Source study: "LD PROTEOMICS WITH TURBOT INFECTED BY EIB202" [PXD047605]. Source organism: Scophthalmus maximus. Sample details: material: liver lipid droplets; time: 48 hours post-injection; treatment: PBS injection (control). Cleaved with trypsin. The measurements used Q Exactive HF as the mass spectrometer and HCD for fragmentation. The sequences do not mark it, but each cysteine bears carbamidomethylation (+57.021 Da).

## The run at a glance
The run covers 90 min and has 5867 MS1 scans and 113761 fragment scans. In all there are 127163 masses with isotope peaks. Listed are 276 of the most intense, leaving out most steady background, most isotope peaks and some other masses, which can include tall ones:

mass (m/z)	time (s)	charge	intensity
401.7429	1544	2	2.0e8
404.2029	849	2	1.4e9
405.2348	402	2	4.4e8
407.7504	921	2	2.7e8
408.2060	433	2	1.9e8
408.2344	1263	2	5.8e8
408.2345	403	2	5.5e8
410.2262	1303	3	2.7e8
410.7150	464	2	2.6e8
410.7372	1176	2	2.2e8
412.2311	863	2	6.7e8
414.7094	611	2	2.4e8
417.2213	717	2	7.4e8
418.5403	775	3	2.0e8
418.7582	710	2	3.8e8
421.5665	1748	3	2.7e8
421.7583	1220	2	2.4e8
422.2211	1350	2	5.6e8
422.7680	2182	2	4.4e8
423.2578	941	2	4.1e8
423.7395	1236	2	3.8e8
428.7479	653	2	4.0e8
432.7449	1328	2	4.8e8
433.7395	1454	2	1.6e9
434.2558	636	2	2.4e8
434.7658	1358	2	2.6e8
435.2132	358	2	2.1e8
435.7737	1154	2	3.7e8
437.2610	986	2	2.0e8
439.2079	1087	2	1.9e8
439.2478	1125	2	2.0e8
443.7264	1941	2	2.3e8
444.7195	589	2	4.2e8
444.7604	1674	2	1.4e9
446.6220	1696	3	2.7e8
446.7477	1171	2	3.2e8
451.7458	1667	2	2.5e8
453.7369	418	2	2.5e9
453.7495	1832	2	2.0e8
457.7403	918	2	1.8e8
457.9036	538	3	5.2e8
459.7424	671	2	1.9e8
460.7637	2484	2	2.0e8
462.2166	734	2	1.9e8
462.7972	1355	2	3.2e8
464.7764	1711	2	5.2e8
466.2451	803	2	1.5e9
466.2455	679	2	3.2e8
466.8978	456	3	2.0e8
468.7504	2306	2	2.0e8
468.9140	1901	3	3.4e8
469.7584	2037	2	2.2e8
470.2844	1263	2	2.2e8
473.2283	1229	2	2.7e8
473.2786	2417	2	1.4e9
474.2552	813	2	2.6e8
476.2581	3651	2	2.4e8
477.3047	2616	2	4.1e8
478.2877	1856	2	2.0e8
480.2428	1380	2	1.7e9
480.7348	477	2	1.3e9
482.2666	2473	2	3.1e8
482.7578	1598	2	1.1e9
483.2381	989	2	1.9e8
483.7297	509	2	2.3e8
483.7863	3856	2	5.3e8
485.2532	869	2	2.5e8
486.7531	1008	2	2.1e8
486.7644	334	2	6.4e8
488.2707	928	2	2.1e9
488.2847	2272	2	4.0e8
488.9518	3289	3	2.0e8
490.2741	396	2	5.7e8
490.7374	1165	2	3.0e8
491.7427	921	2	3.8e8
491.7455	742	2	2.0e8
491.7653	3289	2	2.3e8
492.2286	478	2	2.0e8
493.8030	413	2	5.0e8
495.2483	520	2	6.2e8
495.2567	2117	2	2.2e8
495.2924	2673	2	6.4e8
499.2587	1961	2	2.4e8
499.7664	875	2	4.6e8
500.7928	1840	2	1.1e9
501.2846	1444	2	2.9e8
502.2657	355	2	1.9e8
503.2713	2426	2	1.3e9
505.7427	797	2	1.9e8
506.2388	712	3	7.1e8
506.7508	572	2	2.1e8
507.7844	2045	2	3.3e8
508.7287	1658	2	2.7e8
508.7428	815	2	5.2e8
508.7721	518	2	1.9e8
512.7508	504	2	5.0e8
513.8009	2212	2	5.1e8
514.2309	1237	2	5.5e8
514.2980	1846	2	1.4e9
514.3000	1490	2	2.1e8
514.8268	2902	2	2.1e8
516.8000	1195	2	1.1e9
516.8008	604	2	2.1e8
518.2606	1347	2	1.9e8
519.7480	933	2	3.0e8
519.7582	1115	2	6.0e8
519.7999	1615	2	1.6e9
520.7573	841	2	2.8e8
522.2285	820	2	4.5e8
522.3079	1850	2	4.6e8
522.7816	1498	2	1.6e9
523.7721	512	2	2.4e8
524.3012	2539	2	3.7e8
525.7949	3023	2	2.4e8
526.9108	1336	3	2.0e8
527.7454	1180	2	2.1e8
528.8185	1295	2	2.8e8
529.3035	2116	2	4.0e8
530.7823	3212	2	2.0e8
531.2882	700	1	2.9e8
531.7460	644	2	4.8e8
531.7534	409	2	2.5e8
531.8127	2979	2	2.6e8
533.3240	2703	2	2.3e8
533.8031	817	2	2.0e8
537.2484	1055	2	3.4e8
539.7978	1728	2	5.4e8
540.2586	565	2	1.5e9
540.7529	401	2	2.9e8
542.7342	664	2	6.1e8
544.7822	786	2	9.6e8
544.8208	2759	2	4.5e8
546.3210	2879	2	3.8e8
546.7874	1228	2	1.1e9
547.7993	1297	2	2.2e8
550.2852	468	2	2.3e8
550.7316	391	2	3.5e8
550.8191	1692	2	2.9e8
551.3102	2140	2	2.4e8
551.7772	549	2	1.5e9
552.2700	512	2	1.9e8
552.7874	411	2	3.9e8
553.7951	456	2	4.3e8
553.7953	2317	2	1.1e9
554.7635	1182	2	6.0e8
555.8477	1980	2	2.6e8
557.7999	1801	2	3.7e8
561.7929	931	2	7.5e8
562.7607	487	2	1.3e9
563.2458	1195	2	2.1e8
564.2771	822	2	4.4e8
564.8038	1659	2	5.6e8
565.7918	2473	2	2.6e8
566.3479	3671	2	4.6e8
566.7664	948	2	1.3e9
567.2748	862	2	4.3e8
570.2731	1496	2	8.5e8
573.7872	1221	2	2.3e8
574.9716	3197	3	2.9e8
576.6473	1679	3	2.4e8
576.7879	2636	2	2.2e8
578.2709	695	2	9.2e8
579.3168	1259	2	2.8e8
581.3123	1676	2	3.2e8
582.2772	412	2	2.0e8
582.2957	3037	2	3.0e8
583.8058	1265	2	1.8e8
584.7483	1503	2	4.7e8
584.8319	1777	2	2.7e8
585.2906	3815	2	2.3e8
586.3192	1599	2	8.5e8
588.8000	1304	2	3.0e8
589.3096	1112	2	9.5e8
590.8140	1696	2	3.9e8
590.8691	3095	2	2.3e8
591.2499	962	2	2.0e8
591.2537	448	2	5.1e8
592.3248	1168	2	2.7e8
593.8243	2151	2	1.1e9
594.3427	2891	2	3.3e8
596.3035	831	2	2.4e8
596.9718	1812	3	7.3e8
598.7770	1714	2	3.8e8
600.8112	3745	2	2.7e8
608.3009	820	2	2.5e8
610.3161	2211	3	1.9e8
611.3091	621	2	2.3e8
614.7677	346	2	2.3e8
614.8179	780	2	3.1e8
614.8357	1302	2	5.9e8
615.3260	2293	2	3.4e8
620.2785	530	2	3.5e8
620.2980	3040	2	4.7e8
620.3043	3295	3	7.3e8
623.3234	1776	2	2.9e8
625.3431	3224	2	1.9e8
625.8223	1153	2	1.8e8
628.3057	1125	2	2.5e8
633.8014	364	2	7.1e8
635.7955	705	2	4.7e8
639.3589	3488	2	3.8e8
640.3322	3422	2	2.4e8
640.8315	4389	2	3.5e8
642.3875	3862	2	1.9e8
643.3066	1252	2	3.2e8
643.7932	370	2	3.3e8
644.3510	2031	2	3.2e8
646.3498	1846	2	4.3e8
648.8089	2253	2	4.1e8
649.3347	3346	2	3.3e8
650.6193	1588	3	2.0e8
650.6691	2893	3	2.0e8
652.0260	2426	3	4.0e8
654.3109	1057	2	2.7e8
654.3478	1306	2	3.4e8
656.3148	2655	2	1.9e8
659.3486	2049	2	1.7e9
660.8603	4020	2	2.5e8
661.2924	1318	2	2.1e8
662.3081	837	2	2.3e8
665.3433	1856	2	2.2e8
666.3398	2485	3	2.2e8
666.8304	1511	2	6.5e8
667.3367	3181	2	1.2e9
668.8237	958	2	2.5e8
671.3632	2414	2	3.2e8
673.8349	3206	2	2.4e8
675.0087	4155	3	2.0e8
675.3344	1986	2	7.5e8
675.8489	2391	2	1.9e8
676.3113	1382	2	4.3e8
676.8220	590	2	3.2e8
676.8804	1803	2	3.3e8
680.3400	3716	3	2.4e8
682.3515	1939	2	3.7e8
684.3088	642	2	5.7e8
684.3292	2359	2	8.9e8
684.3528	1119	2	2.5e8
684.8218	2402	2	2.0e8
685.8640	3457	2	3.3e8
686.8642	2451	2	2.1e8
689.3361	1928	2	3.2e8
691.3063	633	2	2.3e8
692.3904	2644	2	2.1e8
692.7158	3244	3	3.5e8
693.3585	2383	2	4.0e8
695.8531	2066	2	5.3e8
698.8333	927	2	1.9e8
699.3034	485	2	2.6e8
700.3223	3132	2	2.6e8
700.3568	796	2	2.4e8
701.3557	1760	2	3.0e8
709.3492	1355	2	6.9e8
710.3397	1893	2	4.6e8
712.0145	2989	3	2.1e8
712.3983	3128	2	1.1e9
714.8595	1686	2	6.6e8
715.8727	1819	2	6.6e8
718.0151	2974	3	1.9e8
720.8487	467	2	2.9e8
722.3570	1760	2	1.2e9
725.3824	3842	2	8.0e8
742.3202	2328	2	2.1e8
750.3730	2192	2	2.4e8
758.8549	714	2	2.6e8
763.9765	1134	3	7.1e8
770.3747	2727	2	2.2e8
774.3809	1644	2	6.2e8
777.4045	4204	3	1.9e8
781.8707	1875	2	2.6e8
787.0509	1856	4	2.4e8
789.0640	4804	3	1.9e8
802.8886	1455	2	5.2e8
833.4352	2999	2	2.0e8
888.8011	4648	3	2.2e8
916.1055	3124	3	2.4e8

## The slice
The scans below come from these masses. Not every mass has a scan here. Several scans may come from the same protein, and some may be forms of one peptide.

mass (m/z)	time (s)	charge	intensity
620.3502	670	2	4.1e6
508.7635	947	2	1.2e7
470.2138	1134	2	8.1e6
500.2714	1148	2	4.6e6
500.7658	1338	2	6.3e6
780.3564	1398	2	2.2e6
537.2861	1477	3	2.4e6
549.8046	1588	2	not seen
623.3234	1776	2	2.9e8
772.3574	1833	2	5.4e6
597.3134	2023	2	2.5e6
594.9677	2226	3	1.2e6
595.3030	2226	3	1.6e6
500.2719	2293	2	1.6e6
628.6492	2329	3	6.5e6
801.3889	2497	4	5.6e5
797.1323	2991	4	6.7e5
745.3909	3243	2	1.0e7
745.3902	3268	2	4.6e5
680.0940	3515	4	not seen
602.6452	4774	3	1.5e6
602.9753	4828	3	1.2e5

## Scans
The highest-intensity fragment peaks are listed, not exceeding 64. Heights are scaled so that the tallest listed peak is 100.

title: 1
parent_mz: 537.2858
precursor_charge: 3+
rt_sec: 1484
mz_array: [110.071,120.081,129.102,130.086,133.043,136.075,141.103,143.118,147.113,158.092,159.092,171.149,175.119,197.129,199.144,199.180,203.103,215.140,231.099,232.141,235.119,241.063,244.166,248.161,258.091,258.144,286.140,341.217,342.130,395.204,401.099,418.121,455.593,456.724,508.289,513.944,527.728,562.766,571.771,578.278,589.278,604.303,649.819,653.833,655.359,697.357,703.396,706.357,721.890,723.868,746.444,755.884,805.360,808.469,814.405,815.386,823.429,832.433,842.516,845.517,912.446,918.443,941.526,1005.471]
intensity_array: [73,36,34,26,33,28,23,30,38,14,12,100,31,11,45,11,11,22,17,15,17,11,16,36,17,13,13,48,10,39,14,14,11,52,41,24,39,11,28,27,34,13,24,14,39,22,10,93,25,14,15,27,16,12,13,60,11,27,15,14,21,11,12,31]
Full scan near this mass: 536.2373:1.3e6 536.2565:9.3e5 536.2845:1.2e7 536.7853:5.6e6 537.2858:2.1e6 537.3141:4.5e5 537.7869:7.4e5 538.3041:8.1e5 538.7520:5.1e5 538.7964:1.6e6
Rank 1: VVLGVHSLSEPEDTK (secure)
Marked peaks: {"110.071": "H immonium", "129.102": "y_1-H2O", "130.086": "y_1-NH3", "147.113": "y_1", "171.149": "a_2", "199.144": "b_2", "248.161": "y_2", "286.140": "y_5-H2O(2+)", "342.130": "internal-PED", "562.766": "y_10-H2O(2+)", "571.771": "y_10(2+)", "589.278": "y_5", "649.819": "y_12(2+)", "697.357": "y_13-H2O(2+)", "706.357": "y_13(2+)", "755.884": "y_14(2+)", "805.360": "y_7", "918.443": "y_8", "1005.471": "y_9"}
Likely co-fragmented peptide: CPCFIYGR/2 at m/z 536.74, with y_1 175.119, y_2 232.141, b_2 258.091, y_3 395.204, b_3 418.121, y_4 508.289, y_5 655.359, y_6 815.386, y_7 912.446

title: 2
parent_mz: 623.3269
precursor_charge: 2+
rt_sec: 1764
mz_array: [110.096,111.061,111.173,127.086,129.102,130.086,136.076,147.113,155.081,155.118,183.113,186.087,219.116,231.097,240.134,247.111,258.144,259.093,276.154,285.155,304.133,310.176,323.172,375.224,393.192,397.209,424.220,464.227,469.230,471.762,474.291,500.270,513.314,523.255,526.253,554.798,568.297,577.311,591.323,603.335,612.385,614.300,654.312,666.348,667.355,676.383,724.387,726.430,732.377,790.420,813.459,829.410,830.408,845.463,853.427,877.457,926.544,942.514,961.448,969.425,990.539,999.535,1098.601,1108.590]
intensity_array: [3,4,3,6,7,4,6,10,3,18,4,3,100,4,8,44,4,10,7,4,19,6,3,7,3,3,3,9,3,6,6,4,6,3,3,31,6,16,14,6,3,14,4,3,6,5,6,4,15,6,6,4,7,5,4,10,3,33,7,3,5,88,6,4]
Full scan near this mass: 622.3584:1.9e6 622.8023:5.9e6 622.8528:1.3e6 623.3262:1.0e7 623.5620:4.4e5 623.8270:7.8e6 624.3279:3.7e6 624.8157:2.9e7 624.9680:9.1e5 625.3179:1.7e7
Rank 1: M(ox)VGPIEEVVEK (secure)
Marked peaks: {"127.086": "internal-GP-CO", "129.102": "y_1-H2O", "130.086": "y_1-NH3", "147.113": "y_1", "155.081": "internal-GP", "183.113": "b_2-CH4SO", "219.116": "a_2", "231.097": "internal-EE-CO", "240.134": "b_3-CH4SO", "247.111": "b_2", "258.144": "y_2-H2O", "259.093": "internal-EE", "276.154": "y_2", "304.133": "b_3", "375.224": "y_3", "397.209": "internal-GPIE", "469.230": "internal-PIEE", "471.762": "y_8(2+)", "474.291": "y_4", "500.270": "y_9(2+)", "568.297": "internal-PIEEV", "591.323": "precursor-CH4SO(2+)", "603.335": "y_5", "732.377": "y_6", "845.463": "y_7", "942.514": "y_8", "999.535": "y_9", "1098.601": "y_10"}

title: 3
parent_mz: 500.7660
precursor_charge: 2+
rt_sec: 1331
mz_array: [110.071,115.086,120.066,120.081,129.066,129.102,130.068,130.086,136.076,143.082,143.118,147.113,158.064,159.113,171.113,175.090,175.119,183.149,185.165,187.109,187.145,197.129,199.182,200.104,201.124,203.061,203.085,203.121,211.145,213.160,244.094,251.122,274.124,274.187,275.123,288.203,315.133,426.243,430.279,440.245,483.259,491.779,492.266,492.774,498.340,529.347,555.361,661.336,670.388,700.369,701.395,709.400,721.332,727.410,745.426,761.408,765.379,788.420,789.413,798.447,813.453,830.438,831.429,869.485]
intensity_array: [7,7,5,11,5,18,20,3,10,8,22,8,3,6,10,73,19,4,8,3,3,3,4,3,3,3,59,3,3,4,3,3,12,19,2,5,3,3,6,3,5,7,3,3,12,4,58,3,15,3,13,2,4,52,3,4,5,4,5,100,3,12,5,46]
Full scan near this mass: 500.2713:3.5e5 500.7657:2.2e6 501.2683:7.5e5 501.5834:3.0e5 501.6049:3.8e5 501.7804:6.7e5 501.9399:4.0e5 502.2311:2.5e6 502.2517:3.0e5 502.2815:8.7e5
Rank 1: MAAGDGPLLR (secure)
Marked peaks: {"115.086": "internal-AA-CO", "129.066": "internal-AG", "143.082": "internal-AA", "175.090": "a_2", "175.119": "y_1", "183.149": "internal-PL-CO", "200.104": "internal-AAG", "203.085": "b_2", "211.145": "internal-PL", "244.094": "internal-AGD", "274.124": "b_3", "288.203": "y_2", "426.243": "y_9-H2O(2+)", "498.340": "y_4", "555.361": "y_5", "670.388": "y_6", "709.400": "y_7-H2O", "727.410": "y_7", "798.447": "y_8", "869.485": "y_9"}
Likely co-fragmented peptide: GLEGDVAIAR/2 at m/z 500.77, with b_2 171.113, y_4 430.279, y_5 529.347, y_7 701.395, y_8 830.438

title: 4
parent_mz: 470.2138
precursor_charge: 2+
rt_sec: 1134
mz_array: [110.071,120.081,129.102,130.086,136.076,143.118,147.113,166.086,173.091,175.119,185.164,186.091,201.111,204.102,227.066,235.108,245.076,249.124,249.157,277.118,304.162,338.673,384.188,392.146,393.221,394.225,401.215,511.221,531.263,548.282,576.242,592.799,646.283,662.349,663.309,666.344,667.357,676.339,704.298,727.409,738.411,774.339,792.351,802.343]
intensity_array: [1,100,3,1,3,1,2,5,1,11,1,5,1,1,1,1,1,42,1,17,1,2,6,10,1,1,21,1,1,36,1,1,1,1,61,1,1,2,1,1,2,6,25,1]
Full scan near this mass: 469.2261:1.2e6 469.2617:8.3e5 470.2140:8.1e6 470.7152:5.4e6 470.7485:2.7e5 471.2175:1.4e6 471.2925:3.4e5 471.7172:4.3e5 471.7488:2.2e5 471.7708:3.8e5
Rank 1: FEDFPER (secure)
Marked peaks: {"120.081": "F immonium", "175.119": "y_1", "227.066": "internal-ED-H2O", "245.076": "internal-ED", "249.124": "a_2", "277.118": "b_2", "304.162": "y_2", "384.188": "y_3-NH3", "392.146": "b_3", "401.215": "y_3", "548.282": "y_4", "646.283": "y_5-NH3", "663.309": "y_5", "774.339": "y_6-H2O", "792.351": "y_6"}

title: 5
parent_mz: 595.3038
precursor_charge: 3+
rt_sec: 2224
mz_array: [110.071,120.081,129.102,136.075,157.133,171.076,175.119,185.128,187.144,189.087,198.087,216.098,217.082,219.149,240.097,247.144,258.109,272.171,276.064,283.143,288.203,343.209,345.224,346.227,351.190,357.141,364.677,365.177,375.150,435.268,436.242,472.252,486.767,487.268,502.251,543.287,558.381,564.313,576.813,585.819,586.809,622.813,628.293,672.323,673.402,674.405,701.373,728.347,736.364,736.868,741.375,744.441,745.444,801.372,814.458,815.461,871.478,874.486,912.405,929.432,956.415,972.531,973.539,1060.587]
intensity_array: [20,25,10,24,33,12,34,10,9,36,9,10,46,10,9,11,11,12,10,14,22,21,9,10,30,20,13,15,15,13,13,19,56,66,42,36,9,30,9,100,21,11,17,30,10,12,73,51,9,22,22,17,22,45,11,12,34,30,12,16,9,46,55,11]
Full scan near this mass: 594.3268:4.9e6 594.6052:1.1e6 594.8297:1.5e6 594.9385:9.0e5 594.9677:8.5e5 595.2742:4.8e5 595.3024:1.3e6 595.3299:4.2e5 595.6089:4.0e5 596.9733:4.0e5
Rank 1: AIEQADLLQEEAEAPR via the M+1 peak (secure)
Marked peaks: {"157.133": "a_2", "175.119": "y_1", "185.128": "b_2", "272.171": "y_2", "343.209": "y_3", "472.252": "y_4", "543.287": "y_5", "628.293": "b_6", "672.323": "y_6", "741.375": "b_7", "801.372": "y_7", "912.405": "y_8-NH3", "929.432": "y_8"}

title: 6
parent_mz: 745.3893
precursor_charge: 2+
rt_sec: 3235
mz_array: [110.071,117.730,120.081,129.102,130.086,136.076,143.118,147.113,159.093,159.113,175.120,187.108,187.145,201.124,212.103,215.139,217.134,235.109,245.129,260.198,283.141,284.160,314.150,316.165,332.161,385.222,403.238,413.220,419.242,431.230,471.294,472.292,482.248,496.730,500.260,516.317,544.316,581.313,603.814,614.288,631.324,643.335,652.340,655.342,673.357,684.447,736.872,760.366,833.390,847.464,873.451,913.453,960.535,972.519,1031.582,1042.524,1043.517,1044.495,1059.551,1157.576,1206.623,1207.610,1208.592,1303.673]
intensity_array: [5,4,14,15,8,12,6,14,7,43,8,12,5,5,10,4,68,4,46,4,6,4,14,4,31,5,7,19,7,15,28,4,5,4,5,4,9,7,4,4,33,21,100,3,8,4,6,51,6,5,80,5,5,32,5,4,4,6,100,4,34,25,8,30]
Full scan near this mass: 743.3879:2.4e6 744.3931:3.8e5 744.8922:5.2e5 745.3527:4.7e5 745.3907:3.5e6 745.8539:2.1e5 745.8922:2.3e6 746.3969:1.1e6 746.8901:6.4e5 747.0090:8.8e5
Rank 1: SVPFSVLECPNIK (secure)
Marked peaks: {"120.081": "F immonium", "129.102": "y_1-H2O", "130.086": "y_1-NH3", "147.113": "y_1", "159.113": "a_2", "187.108": "b_2", "212.103": "internal-PN", "217.134": "internal-PF-CO", "235.109": "internal-FS", "245.129": "internal-PF", "260.198": "y_2", "284.160": "b_3", "314.150": "internal-PFS-H2O", "332.161": "internal-PFS", "413.220": "b_4-H2O", "431.230": "b_4", "471.294": "y_4", "544.316": "internal-PFSVL", "603.814": "y_10(2+)", "631.324": "y_5", "643.335": "y_11-H2O(2+)", "652.340": "y_11(2+)", "673.357": "internal-PFSVLE", "736.872": "precursor-NH3(2+)", "760.366": "y_6", "873.451": "y_7", "972.519": "y_8", "1042.524": "y_9-NH3", "1059.551": "y_9", "1206.623": "y_10", "1303.673": "y_11"}

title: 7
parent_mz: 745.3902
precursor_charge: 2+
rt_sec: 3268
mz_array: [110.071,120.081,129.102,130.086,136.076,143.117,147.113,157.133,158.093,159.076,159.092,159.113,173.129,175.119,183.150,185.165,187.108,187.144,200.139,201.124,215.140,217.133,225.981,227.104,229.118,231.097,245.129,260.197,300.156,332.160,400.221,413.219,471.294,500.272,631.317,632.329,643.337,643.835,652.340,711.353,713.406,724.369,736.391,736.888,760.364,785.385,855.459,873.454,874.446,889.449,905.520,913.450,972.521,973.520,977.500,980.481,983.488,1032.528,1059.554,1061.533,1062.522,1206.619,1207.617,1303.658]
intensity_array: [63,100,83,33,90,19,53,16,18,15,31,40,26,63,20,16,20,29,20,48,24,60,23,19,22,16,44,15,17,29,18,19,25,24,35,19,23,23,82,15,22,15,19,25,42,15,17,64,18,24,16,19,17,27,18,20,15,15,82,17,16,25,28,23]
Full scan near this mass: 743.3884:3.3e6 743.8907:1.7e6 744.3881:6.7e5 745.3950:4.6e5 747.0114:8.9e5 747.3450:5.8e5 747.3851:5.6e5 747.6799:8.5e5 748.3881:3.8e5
Same precursor as scan 6. The peaks in common include scan 6's y_5, y_6, y_7, y_8, y_9, y_10, y_11 and y_11(2+).
Rank 1: SVPFSVLECPNIK (secure)
Marked peaks: {"120.081": "F immonium", "129.102": "y_1-H2O", "130.086": "y_1-NH3", "147.113": "y_1", "159.113": "a_2", "187.108": "b_2", "260.197": "y_2", "332.160": "internal-PFS", "413.219": "b_4-H2O", "471.294": "y_4", "631.317": "y_5", "643.337": "y_11-H2O(2+)", "643.835": "y_11-NH3(2+)", "652.340": "y_11(2+)", "736.391": "precursor-H2O(2+)", "736.888": "precursor-NH3(2+)", "760.364": "y_6", "873.454": "y_7", "972.521": "y_8", "1059.554": "y_9", "1206.619": "y_10", "1207.617": "y_10+i", "1303.658": "y_11"}

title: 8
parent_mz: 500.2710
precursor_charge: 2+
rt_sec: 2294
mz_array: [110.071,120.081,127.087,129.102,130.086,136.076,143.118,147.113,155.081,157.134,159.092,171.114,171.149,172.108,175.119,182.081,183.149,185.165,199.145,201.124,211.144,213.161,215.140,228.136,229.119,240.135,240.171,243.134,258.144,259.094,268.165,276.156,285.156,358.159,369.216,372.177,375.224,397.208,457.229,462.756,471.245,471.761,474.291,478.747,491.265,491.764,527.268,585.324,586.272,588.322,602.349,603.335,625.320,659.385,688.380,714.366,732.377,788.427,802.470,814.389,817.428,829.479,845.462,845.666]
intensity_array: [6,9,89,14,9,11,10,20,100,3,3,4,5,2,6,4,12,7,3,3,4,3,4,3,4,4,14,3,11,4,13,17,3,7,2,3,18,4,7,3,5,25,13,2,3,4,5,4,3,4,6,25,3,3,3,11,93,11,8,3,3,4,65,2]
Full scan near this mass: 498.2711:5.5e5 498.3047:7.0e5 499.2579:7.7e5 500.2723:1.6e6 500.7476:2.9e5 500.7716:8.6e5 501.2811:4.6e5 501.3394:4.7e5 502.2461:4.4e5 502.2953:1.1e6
Against scan 2, the neutral mass is about 246.11 Da lighter. Recurring here: scan 2's y_1, y_2, y_3, y_4, y_5, y_6, y_7 and y_8(2+).
Rank 1: GPIEEVVEK (secure)
Marked peaks: {"127.087": "a_2", "129.102": "y_1-H2O", "130.086": "y_1-NH3", "147.113": "y_1", "155.081": "b_2", "171.149": "internal-VV-CO", "183.149": "internal-PI-CO", "199.145": "internal-VV", "201.124": "internal-EV-CO", "211.144": "internal-PI", "215.140": "internal-IE-CO", "229.119": "internal-EV", "240.171": "a_3", "243.134": "internal-IE", "258.144": "y_2-H2O", "259.094": "internal-EE", "268.165": "b_3", "276.156": "y_2", "358.159": "internal-EEV", "369.216": "a_4", "372.177": "internal-IEE", "375.224": "y_3", "397.208": "b_4", "457.229": "internal-EEVV", "462.756": "y_8-H2O(2+)", "471.245": "internal-IEEV", "471.761": "y_8(2+)", "474.291": "y_4", "491.265": "precursor-H2O(2+)", "491.764": "precursor-NH3(2+)", "585.324": "y_5-H2O", "603.335": "y_5", "625.320": "b_6", "714.366": "y_6-H2O", "732.377": "y_6", "845.462": "y_7"}

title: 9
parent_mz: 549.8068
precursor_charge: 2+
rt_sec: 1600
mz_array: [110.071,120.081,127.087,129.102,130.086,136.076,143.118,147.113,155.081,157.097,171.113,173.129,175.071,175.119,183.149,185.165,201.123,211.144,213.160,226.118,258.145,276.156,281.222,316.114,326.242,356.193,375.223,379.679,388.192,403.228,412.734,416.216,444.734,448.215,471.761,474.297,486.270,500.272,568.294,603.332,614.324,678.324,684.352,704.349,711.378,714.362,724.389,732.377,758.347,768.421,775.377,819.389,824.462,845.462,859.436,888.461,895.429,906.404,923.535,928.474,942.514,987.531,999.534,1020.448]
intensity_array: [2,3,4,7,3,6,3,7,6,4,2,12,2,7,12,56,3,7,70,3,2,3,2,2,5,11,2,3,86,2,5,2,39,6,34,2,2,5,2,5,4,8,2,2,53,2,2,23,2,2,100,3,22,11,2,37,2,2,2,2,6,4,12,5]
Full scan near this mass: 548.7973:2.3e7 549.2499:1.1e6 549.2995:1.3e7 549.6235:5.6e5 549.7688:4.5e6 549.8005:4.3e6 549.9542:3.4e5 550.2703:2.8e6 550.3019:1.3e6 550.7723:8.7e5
Compared with scan 8, this peptide measures about 99.07 Da heavier. Shared peaks include that scan's y_1, y_2, y_3, y_4, y_5, y_6, y_7 and y_8(2+). Shifted by that mass: that scan's b_6 to 724.389 (b_7 here).
Rank 1: VGPIEEVVEK (secure)
Marked peaks: {"129.102": "a_2", "130.086": "y_1-NH3", "147.113": "y_1", "157.097": "b_2", "258.145": "y_2-H2O", "276.156": "y_2", "375.223": "y_3", "471.761": "y_8(2+)", "474.297": "y_4", "500.272": "y_9(2+)", "603.332": "y_5", "714.362": "y_6-H2O", "724.389": "b_7", "732.377": "y_6", "845.462": "y_7", "942.514": "y_8", "999.534": "y_9"}

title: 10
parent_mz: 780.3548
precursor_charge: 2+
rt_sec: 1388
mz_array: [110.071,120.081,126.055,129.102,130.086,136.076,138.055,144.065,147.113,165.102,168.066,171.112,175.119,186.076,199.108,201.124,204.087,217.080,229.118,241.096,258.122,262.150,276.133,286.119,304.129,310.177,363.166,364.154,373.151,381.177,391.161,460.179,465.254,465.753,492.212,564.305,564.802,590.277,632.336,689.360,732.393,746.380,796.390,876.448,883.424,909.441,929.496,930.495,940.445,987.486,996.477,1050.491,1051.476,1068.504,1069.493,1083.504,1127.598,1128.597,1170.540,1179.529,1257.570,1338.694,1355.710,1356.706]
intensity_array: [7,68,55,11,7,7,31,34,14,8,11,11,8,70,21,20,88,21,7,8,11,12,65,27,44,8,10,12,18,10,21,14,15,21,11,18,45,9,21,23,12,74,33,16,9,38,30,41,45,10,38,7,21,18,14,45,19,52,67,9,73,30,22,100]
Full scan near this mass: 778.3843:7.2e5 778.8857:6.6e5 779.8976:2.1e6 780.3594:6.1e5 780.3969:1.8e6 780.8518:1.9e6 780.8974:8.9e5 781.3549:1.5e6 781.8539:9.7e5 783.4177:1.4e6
Rank 1: TDFQQGSPEM(ox)LYK (secure)
Marked peaks: {"120.081": "F immonium", "129.102": "y_1-H2O", "130.086": "y_1-NH3", "136.076": "Y immonium", "147.113": "y_1", "217.080": "b_2", "310.177": "y_2", "364.154": "b_3", "492.212": "b_4", "590.277": "y_10-NH3(2+)", "732.393": "y_6-CH4SO", "796.390": "y_6", "876.448": "y_8-CH4SO", "883.424": "y_7", "940.445": "y_8", "1050.491": "y_9-H2O", "1051.476": "y_9-NH3", "1068.504": "y_9", "1179.529": "y_10-NH3"}

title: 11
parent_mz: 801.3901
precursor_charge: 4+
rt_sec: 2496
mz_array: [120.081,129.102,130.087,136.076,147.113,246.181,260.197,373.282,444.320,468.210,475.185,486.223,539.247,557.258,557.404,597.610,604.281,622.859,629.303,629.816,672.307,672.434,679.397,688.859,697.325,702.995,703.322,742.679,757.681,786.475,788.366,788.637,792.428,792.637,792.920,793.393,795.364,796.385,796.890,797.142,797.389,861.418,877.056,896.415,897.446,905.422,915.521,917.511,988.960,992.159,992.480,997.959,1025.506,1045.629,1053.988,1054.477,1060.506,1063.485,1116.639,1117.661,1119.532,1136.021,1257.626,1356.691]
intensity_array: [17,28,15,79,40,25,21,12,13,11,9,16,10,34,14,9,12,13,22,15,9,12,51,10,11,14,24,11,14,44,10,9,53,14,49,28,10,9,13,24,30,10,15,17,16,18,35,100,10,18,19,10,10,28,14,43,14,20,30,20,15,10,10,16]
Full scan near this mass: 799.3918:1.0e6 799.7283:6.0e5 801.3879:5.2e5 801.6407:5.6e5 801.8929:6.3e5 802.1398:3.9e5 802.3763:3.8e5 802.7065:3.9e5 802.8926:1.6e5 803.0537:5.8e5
Rank 1: QTFDIVEHHNHPHFSPSNYENDIALIK (probable)
Marked peaks: {"120.081": "F immonium", "129.102": "y_1-H2O", "130.087": "y_1-NH3", "136.076": "Y immonium", "147.113": "y_1", "260.197": "y_2", "373.282": "y_3", "444.320": "y_4", "475.185": "b_4-NH3", "486.223": "internal-HNHP", "557.404": "y_5", "672.434": "y_6", "688.859": "y_12(2+)", "786.475": "y_7", "788.366": "b_13-NH3(2+)", "796.890": "precursor-H2O(4+)", "797.142": "precursor-NH3(4+)", "797.389": "y_14-NH3(2+)", "905.422": "b_15-NH3(2+)", "915.521": "y_8", "1025.506": "y_26(3+)", "1053.988": "b_18-H2O(2+)", "1054.477": "b_18-NH3(2+)", "1136.021": "b_19-NH3(2+)"}

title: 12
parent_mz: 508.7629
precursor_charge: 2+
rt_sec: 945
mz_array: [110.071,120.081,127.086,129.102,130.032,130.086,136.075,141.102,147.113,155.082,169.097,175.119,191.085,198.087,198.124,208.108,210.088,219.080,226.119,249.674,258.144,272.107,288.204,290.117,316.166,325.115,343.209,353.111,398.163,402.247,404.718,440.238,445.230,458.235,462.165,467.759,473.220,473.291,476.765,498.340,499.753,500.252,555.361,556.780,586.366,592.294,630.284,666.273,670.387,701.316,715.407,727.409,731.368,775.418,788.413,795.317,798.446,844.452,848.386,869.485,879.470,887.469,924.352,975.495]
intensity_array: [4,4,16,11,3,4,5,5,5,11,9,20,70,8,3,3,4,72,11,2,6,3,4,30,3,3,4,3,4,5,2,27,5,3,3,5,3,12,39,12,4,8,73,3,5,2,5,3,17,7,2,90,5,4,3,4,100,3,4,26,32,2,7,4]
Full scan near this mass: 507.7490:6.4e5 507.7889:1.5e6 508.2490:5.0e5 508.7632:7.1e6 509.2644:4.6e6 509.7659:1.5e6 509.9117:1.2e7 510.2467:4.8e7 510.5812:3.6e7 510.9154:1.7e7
Relative to scan 3, the neutral mass is about 15.99 Da heavier. The peaks in common include scan 3's y_1, y_2, y_4, y_5, y_6, y_7, y_8 and y_9. Moved by the same mass: scan 3's b_2 to 219.080, b_3 to 290.117.
Rank 1: M(ox)AAGDGPLLR (secure)
Marked peaks: {"155.082": "b_2-CH4SO", "175.119": "y_1", "191.085": "a_2", "219.080": "b_2", "226.119": "b_3-CH4SO", "272.107": "b_3-H2O", "288.204": "y_2", "290.117": "b_3", "398.163": "b_5-CH4SO", "462.165": "b_5", "476.765": "precursor-CH4SO(2+)", "498.340": "y_4", "499.753": "precursor-H2O(2+)", "500.252": "precursor-NH3(2+)", "555.361": "y_5", "670.387": "y_6", "727.409": "y_7", "798.446": "y_8", "869.485": "y_9"}

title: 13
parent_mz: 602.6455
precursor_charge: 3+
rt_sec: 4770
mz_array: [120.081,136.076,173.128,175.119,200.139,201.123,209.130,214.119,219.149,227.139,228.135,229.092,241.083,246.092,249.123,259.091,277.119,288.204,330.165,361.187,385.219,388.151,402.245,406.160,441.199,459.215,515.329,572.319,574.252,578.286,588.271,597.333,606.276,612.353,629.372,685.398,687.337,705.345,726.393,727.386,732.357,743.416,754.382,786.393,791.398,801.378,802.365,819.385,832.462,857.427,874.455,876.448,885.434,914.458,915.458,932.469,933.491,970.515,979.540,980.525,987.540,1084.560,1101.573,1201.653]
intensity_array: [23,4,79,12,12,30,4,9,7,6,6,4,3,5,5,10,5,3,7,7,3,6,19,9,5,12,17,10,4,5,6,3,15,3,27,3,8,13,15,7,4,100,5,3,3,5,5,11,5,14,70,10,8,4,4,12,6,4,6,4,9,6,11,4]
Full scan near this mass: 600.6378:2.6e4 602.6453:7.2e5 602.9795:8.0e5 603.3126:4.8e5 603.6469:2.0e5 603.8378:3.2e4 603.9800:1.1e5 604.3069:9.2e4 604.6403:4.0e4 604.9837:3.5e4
Rank 1: SLEEFVNIMNNLNLR (secure)
Marked peaks: {"120.081": "F immonium", "173.128": "a_2", "175.119": "y_1", "200.139": "internal-NI-CO", "201.123": "b_2", "214.119": "internal-VN", "228.135": "internal-NI", "229.092": "internal-NN", "241.083": "internal-EE-H2O", "246.092": "internal-MN", "249.123": "internal-EF-CO", "259.091": "internal-EE", "277.119": "internal-EF", "288.204": "y_2", "330.165": "b_3", "361.187": "internal-FVN", "385.219": "y_3-NH3", "388.151": "internal-EEF-H2O", "402.245": "y_3", "406.160": "internal-EEF", "441.199": "b_4-H2O", "515.329": "y_4", "588.271": "b_5-H2O", "606.276": "b_5", "629.372": "y_5", "687.337": "b_6-H2O", "705.345": "b_6", "726.393": "y_6-NH3", "743.416": "y_6", "801.378": "b_7-H2O", "802.365": "b_7-NH3", "819.385": "b_7", "857.427": "y_7-NH3", "874.455": "y_7", "914.458": "b_8-H2O", "915.458": "b_8-H2O+i", "932.469": "b_8", "970.515": "y_8-NH3", "987.540": "y_8", "1084.560": "y_9-NH3", "1101.573": "y_9"}

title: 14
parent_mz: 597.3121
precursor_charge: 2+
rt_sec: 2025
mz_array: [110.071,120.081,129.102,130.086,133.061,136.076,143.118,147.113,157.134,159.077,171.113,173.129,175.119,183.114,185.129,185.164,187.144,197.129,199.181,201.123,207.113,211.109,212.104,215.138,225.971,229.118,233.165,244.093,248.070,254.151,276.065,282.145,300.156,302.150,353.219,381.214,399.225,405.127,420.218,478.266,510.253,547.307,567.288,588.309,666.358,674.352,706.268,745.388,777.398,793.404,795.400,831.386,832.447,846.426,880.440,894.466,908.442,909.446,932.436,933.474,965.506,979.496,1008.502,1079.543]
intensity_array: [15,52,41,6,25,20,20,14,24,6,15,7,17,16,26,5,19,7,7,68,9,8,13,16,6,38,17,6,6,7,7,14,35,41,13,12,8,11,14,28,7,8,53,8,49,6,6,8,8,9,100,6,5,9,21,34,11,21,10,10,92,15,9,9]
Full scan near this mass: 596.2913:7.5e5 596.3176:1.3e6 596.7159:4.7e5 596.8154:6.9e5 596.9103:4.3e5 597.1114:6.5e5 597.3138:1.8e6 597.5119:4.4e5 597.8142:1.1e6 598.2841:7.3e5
Rank 1: EVAVEVFSSAR (secure)
Marked peaks: {"120.081": "F immonium", "143.118": "internal-VA-CO", "159.077": "internal-SA", "171.113": "internal-VA", "175.119": "y_1", "201.123": "a_2", "211.109": "b_2-H2O", "229.118": "b_2", "282.145": "b_3-H2O", "300.156": "b_3", "381.214": "b_4-H2O", "399.225": "b_4", "420.218": "y_4", "510.253": "b_5-H2O", "567.288": "y_5", "588.309": "precursor-H2O(2+)", "666.358": "y_6", "795.400": "y_7", "894.466": "y_8", "965.506": "y_9"}

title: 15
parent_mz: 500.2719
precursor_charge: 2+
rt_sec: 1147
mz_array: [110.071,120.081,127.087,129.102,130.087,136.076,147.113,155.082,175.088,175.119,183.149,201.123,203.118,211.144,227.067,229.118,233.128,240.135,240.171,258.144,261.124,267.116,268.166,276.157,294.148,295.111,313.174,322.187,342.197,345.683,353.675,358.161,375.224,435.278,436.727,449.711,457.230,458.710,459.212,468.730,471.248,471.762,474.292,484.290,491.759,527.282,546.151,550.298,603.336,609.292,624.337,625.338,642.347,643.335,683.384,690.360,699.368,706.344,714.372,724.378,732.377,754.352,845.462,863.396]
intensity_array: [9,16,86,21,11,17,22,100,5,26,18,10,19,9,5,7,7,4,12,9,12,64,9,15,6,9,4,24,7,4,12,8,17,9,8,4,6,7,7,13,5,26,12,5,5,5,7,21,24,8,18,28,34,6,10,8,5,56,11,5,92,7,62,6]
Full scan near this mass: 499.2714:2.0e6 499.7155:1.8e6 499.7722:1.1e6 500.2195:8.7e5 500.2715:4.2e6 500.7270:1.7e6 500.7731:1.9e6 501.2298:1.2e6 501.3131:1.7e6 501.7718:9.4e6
Same precursor as scan 8, but 19 min earlier. Recurring here: that scan's y_1, y_2, y_3, y_4, y_5, y_6, y_7 and y_8(2+).
Rank 1: GPIEEVVEK (secure)
Marked peaks: {"127.087": "a_2", "129.102": "y_1-H2O", "130.087": "y_1-NH3", "147.113": "y_1", "155.082": "b_2", "183.149": "internal-PI-CO", "201.123": "internal-EV-CO", "211.144": "internal-PI", "229.118": "internal-EV", "240.171": "a_3", "258.144": "y_2-H2O", "268.166": "b_3", "276.157": "y_2", "358.161": "internal-EEV", "375.224": "y_3", "457.230": "internal-EEVV", "471.248": "internal-IEEV", "471.762": "y_8(2+)", "474.292": "y_4", "491.759": "precursor-NH3(2+)", "603.336": "y_5", "714.372": "y_6-H2O", "732.377": "y_6", "845.462": "y_7"}

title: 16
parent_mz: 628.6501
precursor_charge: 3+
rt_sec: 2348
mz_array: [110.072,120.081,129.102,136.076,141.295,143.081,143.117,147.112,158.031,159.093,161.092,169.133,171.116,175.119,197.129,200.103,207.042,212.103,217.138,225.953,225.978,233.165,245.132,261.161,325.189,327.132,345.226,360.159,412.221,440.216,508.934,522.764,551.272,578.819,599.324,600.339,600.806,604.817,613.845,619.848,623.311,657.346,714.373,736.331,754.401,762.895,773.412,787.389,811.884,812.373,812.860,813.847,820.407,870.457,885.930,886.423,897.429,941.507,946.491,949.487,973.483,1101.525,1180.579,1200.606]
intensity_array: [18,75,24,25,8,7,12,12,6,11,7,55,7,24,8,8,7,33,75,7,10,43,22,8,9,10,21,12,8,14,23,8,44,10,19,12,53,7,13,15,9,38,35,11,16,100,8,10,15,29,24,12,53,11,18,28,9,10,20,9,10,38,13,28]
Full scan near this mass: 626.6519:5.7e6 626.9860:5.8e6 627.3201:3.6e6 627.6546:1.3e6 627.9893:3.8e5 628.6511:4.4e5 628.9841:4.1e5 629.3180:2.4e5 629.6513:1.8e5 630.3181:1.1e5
Rank 1: unknown

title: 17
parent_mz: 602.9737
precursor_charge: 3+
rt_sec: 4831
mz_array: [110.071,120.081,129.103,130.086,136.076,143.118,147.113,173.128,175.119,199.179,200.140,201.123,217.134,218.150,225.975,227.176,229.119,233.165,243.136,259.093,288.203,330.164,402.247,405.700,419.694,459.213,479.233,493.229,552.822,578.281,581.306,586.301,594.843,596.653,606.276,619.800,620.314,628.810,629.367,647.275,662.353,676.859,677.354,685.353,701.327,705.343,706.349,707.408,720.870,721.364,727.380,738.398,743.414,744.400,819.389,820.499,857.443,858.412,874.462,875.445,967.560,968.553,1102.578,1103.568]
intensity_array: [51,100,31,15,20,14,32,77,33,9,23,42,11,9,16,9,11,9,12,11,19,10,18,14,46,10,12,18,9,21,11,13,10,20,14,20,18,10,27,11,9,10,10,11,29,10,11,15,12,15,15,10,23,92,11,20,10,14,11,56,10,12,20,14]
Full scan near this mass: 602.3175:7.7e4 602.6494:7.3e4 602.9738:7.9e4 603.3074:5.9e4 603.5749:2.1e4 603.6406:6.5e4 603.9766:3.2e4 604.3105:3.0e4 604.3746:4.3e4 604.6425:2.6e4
Compared with scan 13, this peptide measures about 0.98 Da heavier. Shared peaks include that scan's b_3, b_5, b_6, b_7, y_1, y_2, y_3 and y_5. Shifted by that mass: that scan's y_6 to 744.400, y_7 to 875.445, y_9 to 1102.578.
Rank 1: SLEEFVNIMN(deam)NLNLR (probable); alternatively SLEEFVNIMNN(deam)LNLR (outside chance)
Marked peaks (top candidate): {"120.081": "F immonium", "173.128": "a_2", "175.119": "y_1", "201.123": "b_2", "243.136": "internal-LE", "259.093": "internal-EE", "288.203": "y_2", "330.164": "b_3", "402.247": "y_3", "459.213": "b_4", "578.281": "a_5", "606.276": "b_5", "629.367": "y_5", "677.354": "a_6", "705.343": "b_6", "727.380": "y_6-NH3", "744.400": "y_6", "819.389": "b_7", "858.412": "y_7-NH3", "875.445": "y_7", "1102.578": "y_9"}

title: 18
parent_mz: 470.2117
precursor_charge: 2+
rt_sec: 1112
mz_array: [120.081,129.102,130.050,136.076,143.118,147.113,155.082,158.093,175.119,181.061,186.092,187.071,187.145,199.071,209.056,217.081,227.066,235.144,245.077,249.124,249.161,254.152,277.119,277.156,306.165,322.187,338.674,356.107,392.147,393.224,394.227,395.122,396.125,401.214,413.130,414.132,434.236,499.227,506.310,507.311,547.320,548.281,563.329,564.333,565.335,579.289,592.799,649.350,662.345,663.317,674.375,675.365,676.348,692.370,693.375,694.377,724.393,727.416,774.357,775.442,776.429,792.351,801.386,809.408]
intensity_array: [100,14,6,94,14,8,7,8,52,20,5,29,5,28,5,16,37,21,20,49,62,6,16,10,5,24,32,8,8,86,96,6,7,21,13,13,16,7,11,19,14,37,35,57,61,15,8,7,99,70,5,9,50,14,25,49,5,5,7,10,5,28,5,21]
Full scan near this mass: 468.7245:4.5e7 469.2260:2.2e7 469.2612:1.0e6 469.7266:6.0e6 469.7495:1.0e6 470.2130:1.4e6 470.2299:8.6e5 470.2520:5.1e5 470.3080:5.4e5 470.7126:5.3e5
Same precursor as scan 4 and at about the same time. The peaks in common include scan 4's b_2, b_3, y_1, y_3, y_4, y_5 and y_6.
Rank 1: FEDFPER (probable)
Marked peaks: {"120.081": "F immonium", "158.093": "y_1-NH3", "175.119": "y_1", "249.124": "a_2", "277.119": "b_2", "392.147": "b_3", "401.214": "y_3", "548.281": "y_4", "663.317": "y_5", "792.351": "y_6"}
Likely co-fragmented peptide: EDEGIAFR/2 at m/z 468.72, with b_2 245.077, y_2 322.187, y_3 393.224, y_4 506.310, y_5 563.329, y_6 692.370

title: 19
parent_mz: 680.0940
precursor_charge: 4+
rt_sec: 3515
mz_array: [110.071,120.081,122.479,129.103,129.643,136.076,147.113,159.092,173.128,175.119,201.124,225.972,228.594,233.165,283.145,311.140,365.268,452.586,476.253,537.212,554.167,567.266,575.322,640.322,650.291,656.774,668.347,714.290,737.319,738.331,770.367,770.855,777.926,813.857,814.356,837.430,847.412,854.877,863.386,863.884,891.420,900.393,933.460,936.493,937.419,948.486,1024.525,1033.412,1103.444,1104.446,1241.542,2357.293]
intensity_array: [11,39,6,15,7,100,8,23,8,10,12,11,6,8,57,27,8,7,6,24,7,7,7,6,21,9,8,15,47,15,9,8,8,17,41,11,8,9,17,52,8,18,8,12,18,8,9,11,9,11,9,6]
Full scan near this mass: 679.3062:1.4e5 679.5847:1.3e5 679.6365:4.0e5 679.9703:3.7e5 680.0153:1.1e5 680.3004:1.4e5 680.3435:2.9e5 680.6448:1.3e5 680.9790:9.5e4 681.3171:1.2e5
Rank 1: no confident match

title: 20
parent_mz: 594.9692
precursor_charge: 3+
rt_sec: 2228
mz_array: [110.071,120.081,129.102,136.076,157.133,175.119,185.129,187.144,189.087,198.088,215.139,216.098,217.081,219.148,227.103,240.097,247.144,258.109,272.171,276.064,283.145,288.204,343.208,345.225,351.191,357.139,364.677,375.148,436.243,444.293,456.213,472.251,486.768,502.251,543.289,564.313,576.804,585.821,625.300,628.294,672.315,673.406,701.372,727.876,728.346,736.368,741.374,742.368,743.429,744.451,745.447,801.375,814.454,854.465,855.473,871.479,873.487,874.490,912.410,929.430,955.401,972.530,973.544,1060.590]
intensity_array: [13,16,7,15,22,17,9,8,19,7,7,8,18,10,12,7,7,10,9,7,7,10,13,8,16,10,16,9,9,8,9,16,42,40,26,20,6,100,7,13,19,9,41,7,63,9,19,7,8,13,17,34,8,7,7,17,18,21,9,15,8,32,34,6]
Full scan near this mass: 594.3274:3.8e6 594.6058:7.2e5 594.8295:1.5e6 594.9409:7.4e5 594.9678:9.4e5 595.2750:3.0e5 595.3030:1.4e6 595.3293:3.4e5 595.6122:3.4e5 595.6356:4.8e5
Rank 1: AIEQADLLQEEAEAPR (secure)
Marked peaks: {"157.133": "a_2", "175.119": "y_1", "185.129": "b_2", "272.171": "y_2", "343.208": "y_3", "456.213": "y_8-H2O(2+)", "472.251": "y_4", "543.289": "y_5", "628.294": "b_6", "741.374": "b_7", "801.375": "y_7", "854.465": "b_8", "855.473": "b_8+i", "912.410": "y_8-NH3", "929.430": "y_8"}

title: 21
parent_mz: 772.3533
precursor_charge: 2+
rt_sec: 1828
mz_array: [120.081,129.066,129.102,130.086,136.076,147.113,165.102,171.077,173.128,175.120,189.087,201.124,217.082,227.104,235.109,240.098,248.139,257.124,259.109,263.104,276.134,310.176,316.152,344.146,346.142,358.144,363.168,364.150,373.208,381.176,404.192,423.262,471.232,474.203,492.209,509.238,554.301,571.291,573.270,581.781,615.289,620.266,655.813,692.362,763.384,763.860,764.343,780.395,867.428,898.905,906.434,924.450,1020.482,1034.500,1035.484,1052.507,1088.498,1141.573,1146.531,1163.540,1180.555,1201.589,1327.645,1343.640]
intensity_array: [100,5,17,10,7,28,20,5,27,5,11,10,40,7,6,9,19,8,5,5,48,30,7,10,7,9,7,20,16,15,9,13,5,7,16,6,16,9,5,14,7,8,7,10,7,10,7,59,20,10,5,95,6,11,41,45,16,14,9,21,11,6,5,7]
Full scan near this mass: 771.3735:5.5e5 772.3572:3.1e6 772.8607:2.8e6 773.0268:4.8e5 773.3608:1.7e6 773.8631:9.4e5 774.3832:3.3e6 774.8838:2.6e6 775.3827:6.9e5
Against scan 10, the neutral mass is about 16.00 Da lighter. The peaks in common include that scan's b_2, b_3, b_4, y_1 and y_2. Shifted by that mass: that scan's y_6 to 780.395, y_7 to 867.428, y_8 to 924.450, y_9 to 1052.507.
Rank 1: TDFQQGSPEMLYK (probable)
Marked peaks: {"120.081": "F immonium", "129.102": "y_1-H2O", "130.086": "y_1-NH3", "136.076": "Y immonium", "147.113": "y_1", "189.087": "a_2", "217.082": "b_2", "227.104": "internal-PE", "235.109": "internal-DF-CO", "248.139": "internal-FQ-CO", "257.124": "internal-QQ", "263.104": "internal-DF", "276.134": "internal-FQ", "310.176": "y_2", "346.142": "b_3-H2O", "358.144": "internal-PEM", "364.150": "b_3", "404.192": "internal-FQQ", "423.262": "y_3", "474.203": "b_4-H2O", "492.209": "b_4", "554.301": "y_4", "581.781": "y_10-H2O(2+)", "620.266": "b_5", "655.813": "y_11-NH3(2+)", "780.395": "y_6", "867.428": "y_7", "906.434": "y_8-H2O", "924.450": "y_8", "1034.500": "y_9-H2O", "1035.484": "y_9-NH3", "1052.507": "y_9", "1163.540": "y_10-NH3", "1327.645": "y_11"}

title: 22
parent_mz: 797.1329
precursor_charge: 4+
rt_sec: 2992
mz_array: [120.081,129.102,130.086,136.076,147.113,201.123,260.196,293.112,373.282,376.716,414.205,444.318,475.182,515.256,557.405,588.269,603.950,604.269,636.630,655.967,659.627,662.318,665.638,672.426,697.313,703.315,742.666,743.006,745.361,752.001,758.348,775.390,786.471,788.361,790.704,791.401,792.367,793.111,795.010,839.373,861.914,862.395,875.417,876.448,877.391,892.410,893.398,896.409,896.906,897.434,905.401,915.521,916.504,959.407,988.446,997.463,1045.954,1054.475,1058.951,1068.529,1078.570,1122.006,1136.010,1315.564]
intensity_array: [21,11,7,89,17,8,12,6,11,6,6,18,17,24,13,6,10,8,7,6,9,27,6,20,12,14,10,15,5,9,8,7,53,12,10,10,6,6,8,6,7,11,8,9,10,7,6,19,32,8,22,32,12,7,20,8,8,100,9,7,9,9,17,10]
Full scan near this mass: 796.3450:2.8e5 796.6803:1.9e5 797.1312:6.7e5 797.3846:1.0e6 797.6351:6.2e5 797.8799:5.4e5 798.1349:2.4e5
Relative to scan 11, this peptide measures about 17.03 Da lighter. The peaks in common include scan 11's y_1, y_2, y_3, y_4, y_5, y_6, y_7 and y_8.
Rank 1: (pyro)-QTFDIVEHHNHPHFSPSNYENDIALIK (secure)
Marked peaks: {"120.081": "F immonium", "129.102": "y_1-H2O", "130.086": "y_1-NH3", "136.076": "Y immonium", "147.113": "y_1", "260.196": "y_2", "293.112": "internal-YE", "373.282": "y_3", "444.318": "y_4", "475.182": "b_4", "557.405": "y_5", "588.269": "b_5", "603.950": "b_15(3+)", "672.426": "y_6", "703.315": "b_18(3+)", "786.471": "y_7", "788.361": "b_13(2+)", "790.704": "y_20(3+)", "896.409": "b_15-H2O(2+)", "896.906": "b_15-NH3(2+)", "905.401": "b_15(2+)", "915.521": "y_8", "988.446": "b_17-H2O(2+)", "997.463": "b_17(2+)", "1045.954": "b_18-NH3(2+)", "1054.475": "b_18(2+)", "1078.570": "y_9", "1136.010": "b_19(2+)"}

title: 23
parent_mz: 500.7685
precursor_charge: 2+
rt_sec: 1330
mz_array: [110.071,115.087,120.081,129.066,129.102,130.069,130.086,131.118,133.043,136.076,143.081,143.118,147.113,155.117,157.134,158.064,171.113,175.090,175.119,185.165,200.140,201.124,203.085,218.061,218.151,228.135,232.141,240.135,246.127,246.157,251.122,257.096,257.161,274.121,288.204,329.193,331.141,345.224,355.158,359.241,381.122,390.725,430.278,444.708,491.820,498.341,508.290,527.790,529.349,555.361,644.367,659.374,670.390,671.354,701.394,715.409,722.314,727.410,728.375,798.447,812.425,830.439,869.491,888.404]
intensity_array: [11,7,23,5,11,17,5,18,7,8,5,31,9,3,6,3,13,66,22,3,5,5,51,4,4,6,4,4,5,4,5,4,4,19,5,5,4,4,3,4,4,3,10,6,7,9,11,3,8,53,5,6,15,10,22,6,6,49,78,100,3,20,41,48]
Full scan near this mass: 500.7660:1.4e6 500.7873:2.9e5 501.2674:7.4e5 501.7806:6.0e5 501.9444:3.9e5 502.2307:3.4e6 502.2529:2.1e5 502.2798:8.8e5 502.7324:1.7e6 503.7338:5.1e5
The same precursor as scan 3 and at about the same time. Shared peaks include scan 3's y_1, y_2, y_4, y_5, y_6, y_7, y_8 and y_9.
Rank 1: MAAGDGPLLR (secure)
Marked peaks: {"115.087": "internal-AA-CO", "129.066": "internal-AG", "143.081": "internal-AA", "175.090": "a_2", "175.119": "y_1", "203.085": "b_2", "246.127": "a_3", "274.121": "b_3", "288.204": "y_2", "331.141": "b_4", "390.725": "y_8-H2O(2+)", "498.341": "y_4", "555.361": "y_5", "670.390": "y_6", "727.410": "y_7", "798.447": "y_8", "869.491": "y_9"}
Likely co-fragmented peptide: GLEGDVAIAR/2 at m/z 500.77, with b_2 171.113, y_2 246.157, y_3 359.241, y_4 430.278, y_5 529.349, y_7 701.394, y_8 830.439

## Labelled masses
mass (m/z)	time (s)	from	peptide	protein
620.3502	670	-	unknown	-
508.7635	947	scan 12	M(ox)AAGDGPLLR	ethe1
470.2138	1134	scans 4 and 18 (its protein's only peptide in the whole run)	FEDFPER	Aquaporin-1 (A0A6A4TGV3) (rests on one peptide)
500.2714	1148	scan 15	GPIEEVVEK	atp5f1b
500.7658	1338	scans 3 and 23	MAAGDGPLLR	ethe1
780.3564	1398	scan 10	TDFQQGSPEM(ox)LYK	ethe1
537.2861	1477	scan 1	VVLGVHSLSEPEDTK	trypsin (A0A6A4T8E4)
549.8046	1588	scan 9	VGPIEEVVEK	atp5f1b
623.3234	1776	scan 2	M(ox)VGPIEEVVEK	atp5f1b
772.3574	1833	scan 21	TDFQQGSPEMLYK	ethe1
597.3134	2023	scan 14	EVAVEVFSSAR	trypsin (A0A6A4T8E4)
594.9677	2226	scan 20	AIEQADLLQEEAEAPR	AP complex subunit sigma (A0A2U9BBK7)
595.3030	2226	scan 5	AIEQADLLQEEAEAPR via the M+1 peak	AP complex subunit sigma (A0A2U9BBK7)
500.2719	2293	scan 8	GPIEEVVEK	atp5f1b
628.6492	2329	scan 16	unknown	-
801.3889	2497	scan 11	QTFDIVEHHNHPHFSPSNYENDIALIK	trypsin (A0A6A4T8E4)
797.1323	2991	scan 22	(pyro)-QTFDIVEHHNHPHFSPSNYENDIALIK	trypsin (A0A6A4T8E4)
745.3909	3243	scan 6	SVPFSVLECPNIK	OSTC
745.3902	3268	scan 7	SVPFSVLECPNIK	OSTC
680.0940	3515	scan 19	unknown	-
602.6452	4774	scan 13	SLEEFVNIMNNLNLR	ethe1
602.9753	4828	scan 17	SLEEFVNIMN(deam)NLNLR (site uncertain)	ethe1

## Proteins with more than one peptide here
- Scans 1, 11, 14 and 22: 3 peptides of trypsin (F2P81_002984, A0A6A4T8E4). These scans cover residues 332-373 and 423-433 of its 531 residues.
- Scans 2, 8, 9 and 15: 3 peptides of ATP synthase subunit beta (atp5f1b, A0A8D3C1A9). These scans cover residues 543-553 of its 562 residues.
- Scans 3, 10, 12, 13, 17, 21 and 23: 3 peptides of Persulfide dioxygenase ETHE1, mitochondrial (ethe1, A0A2U9AX34). These scans cover residues 60-69, 207-219 and 261-275 of its 295 residues.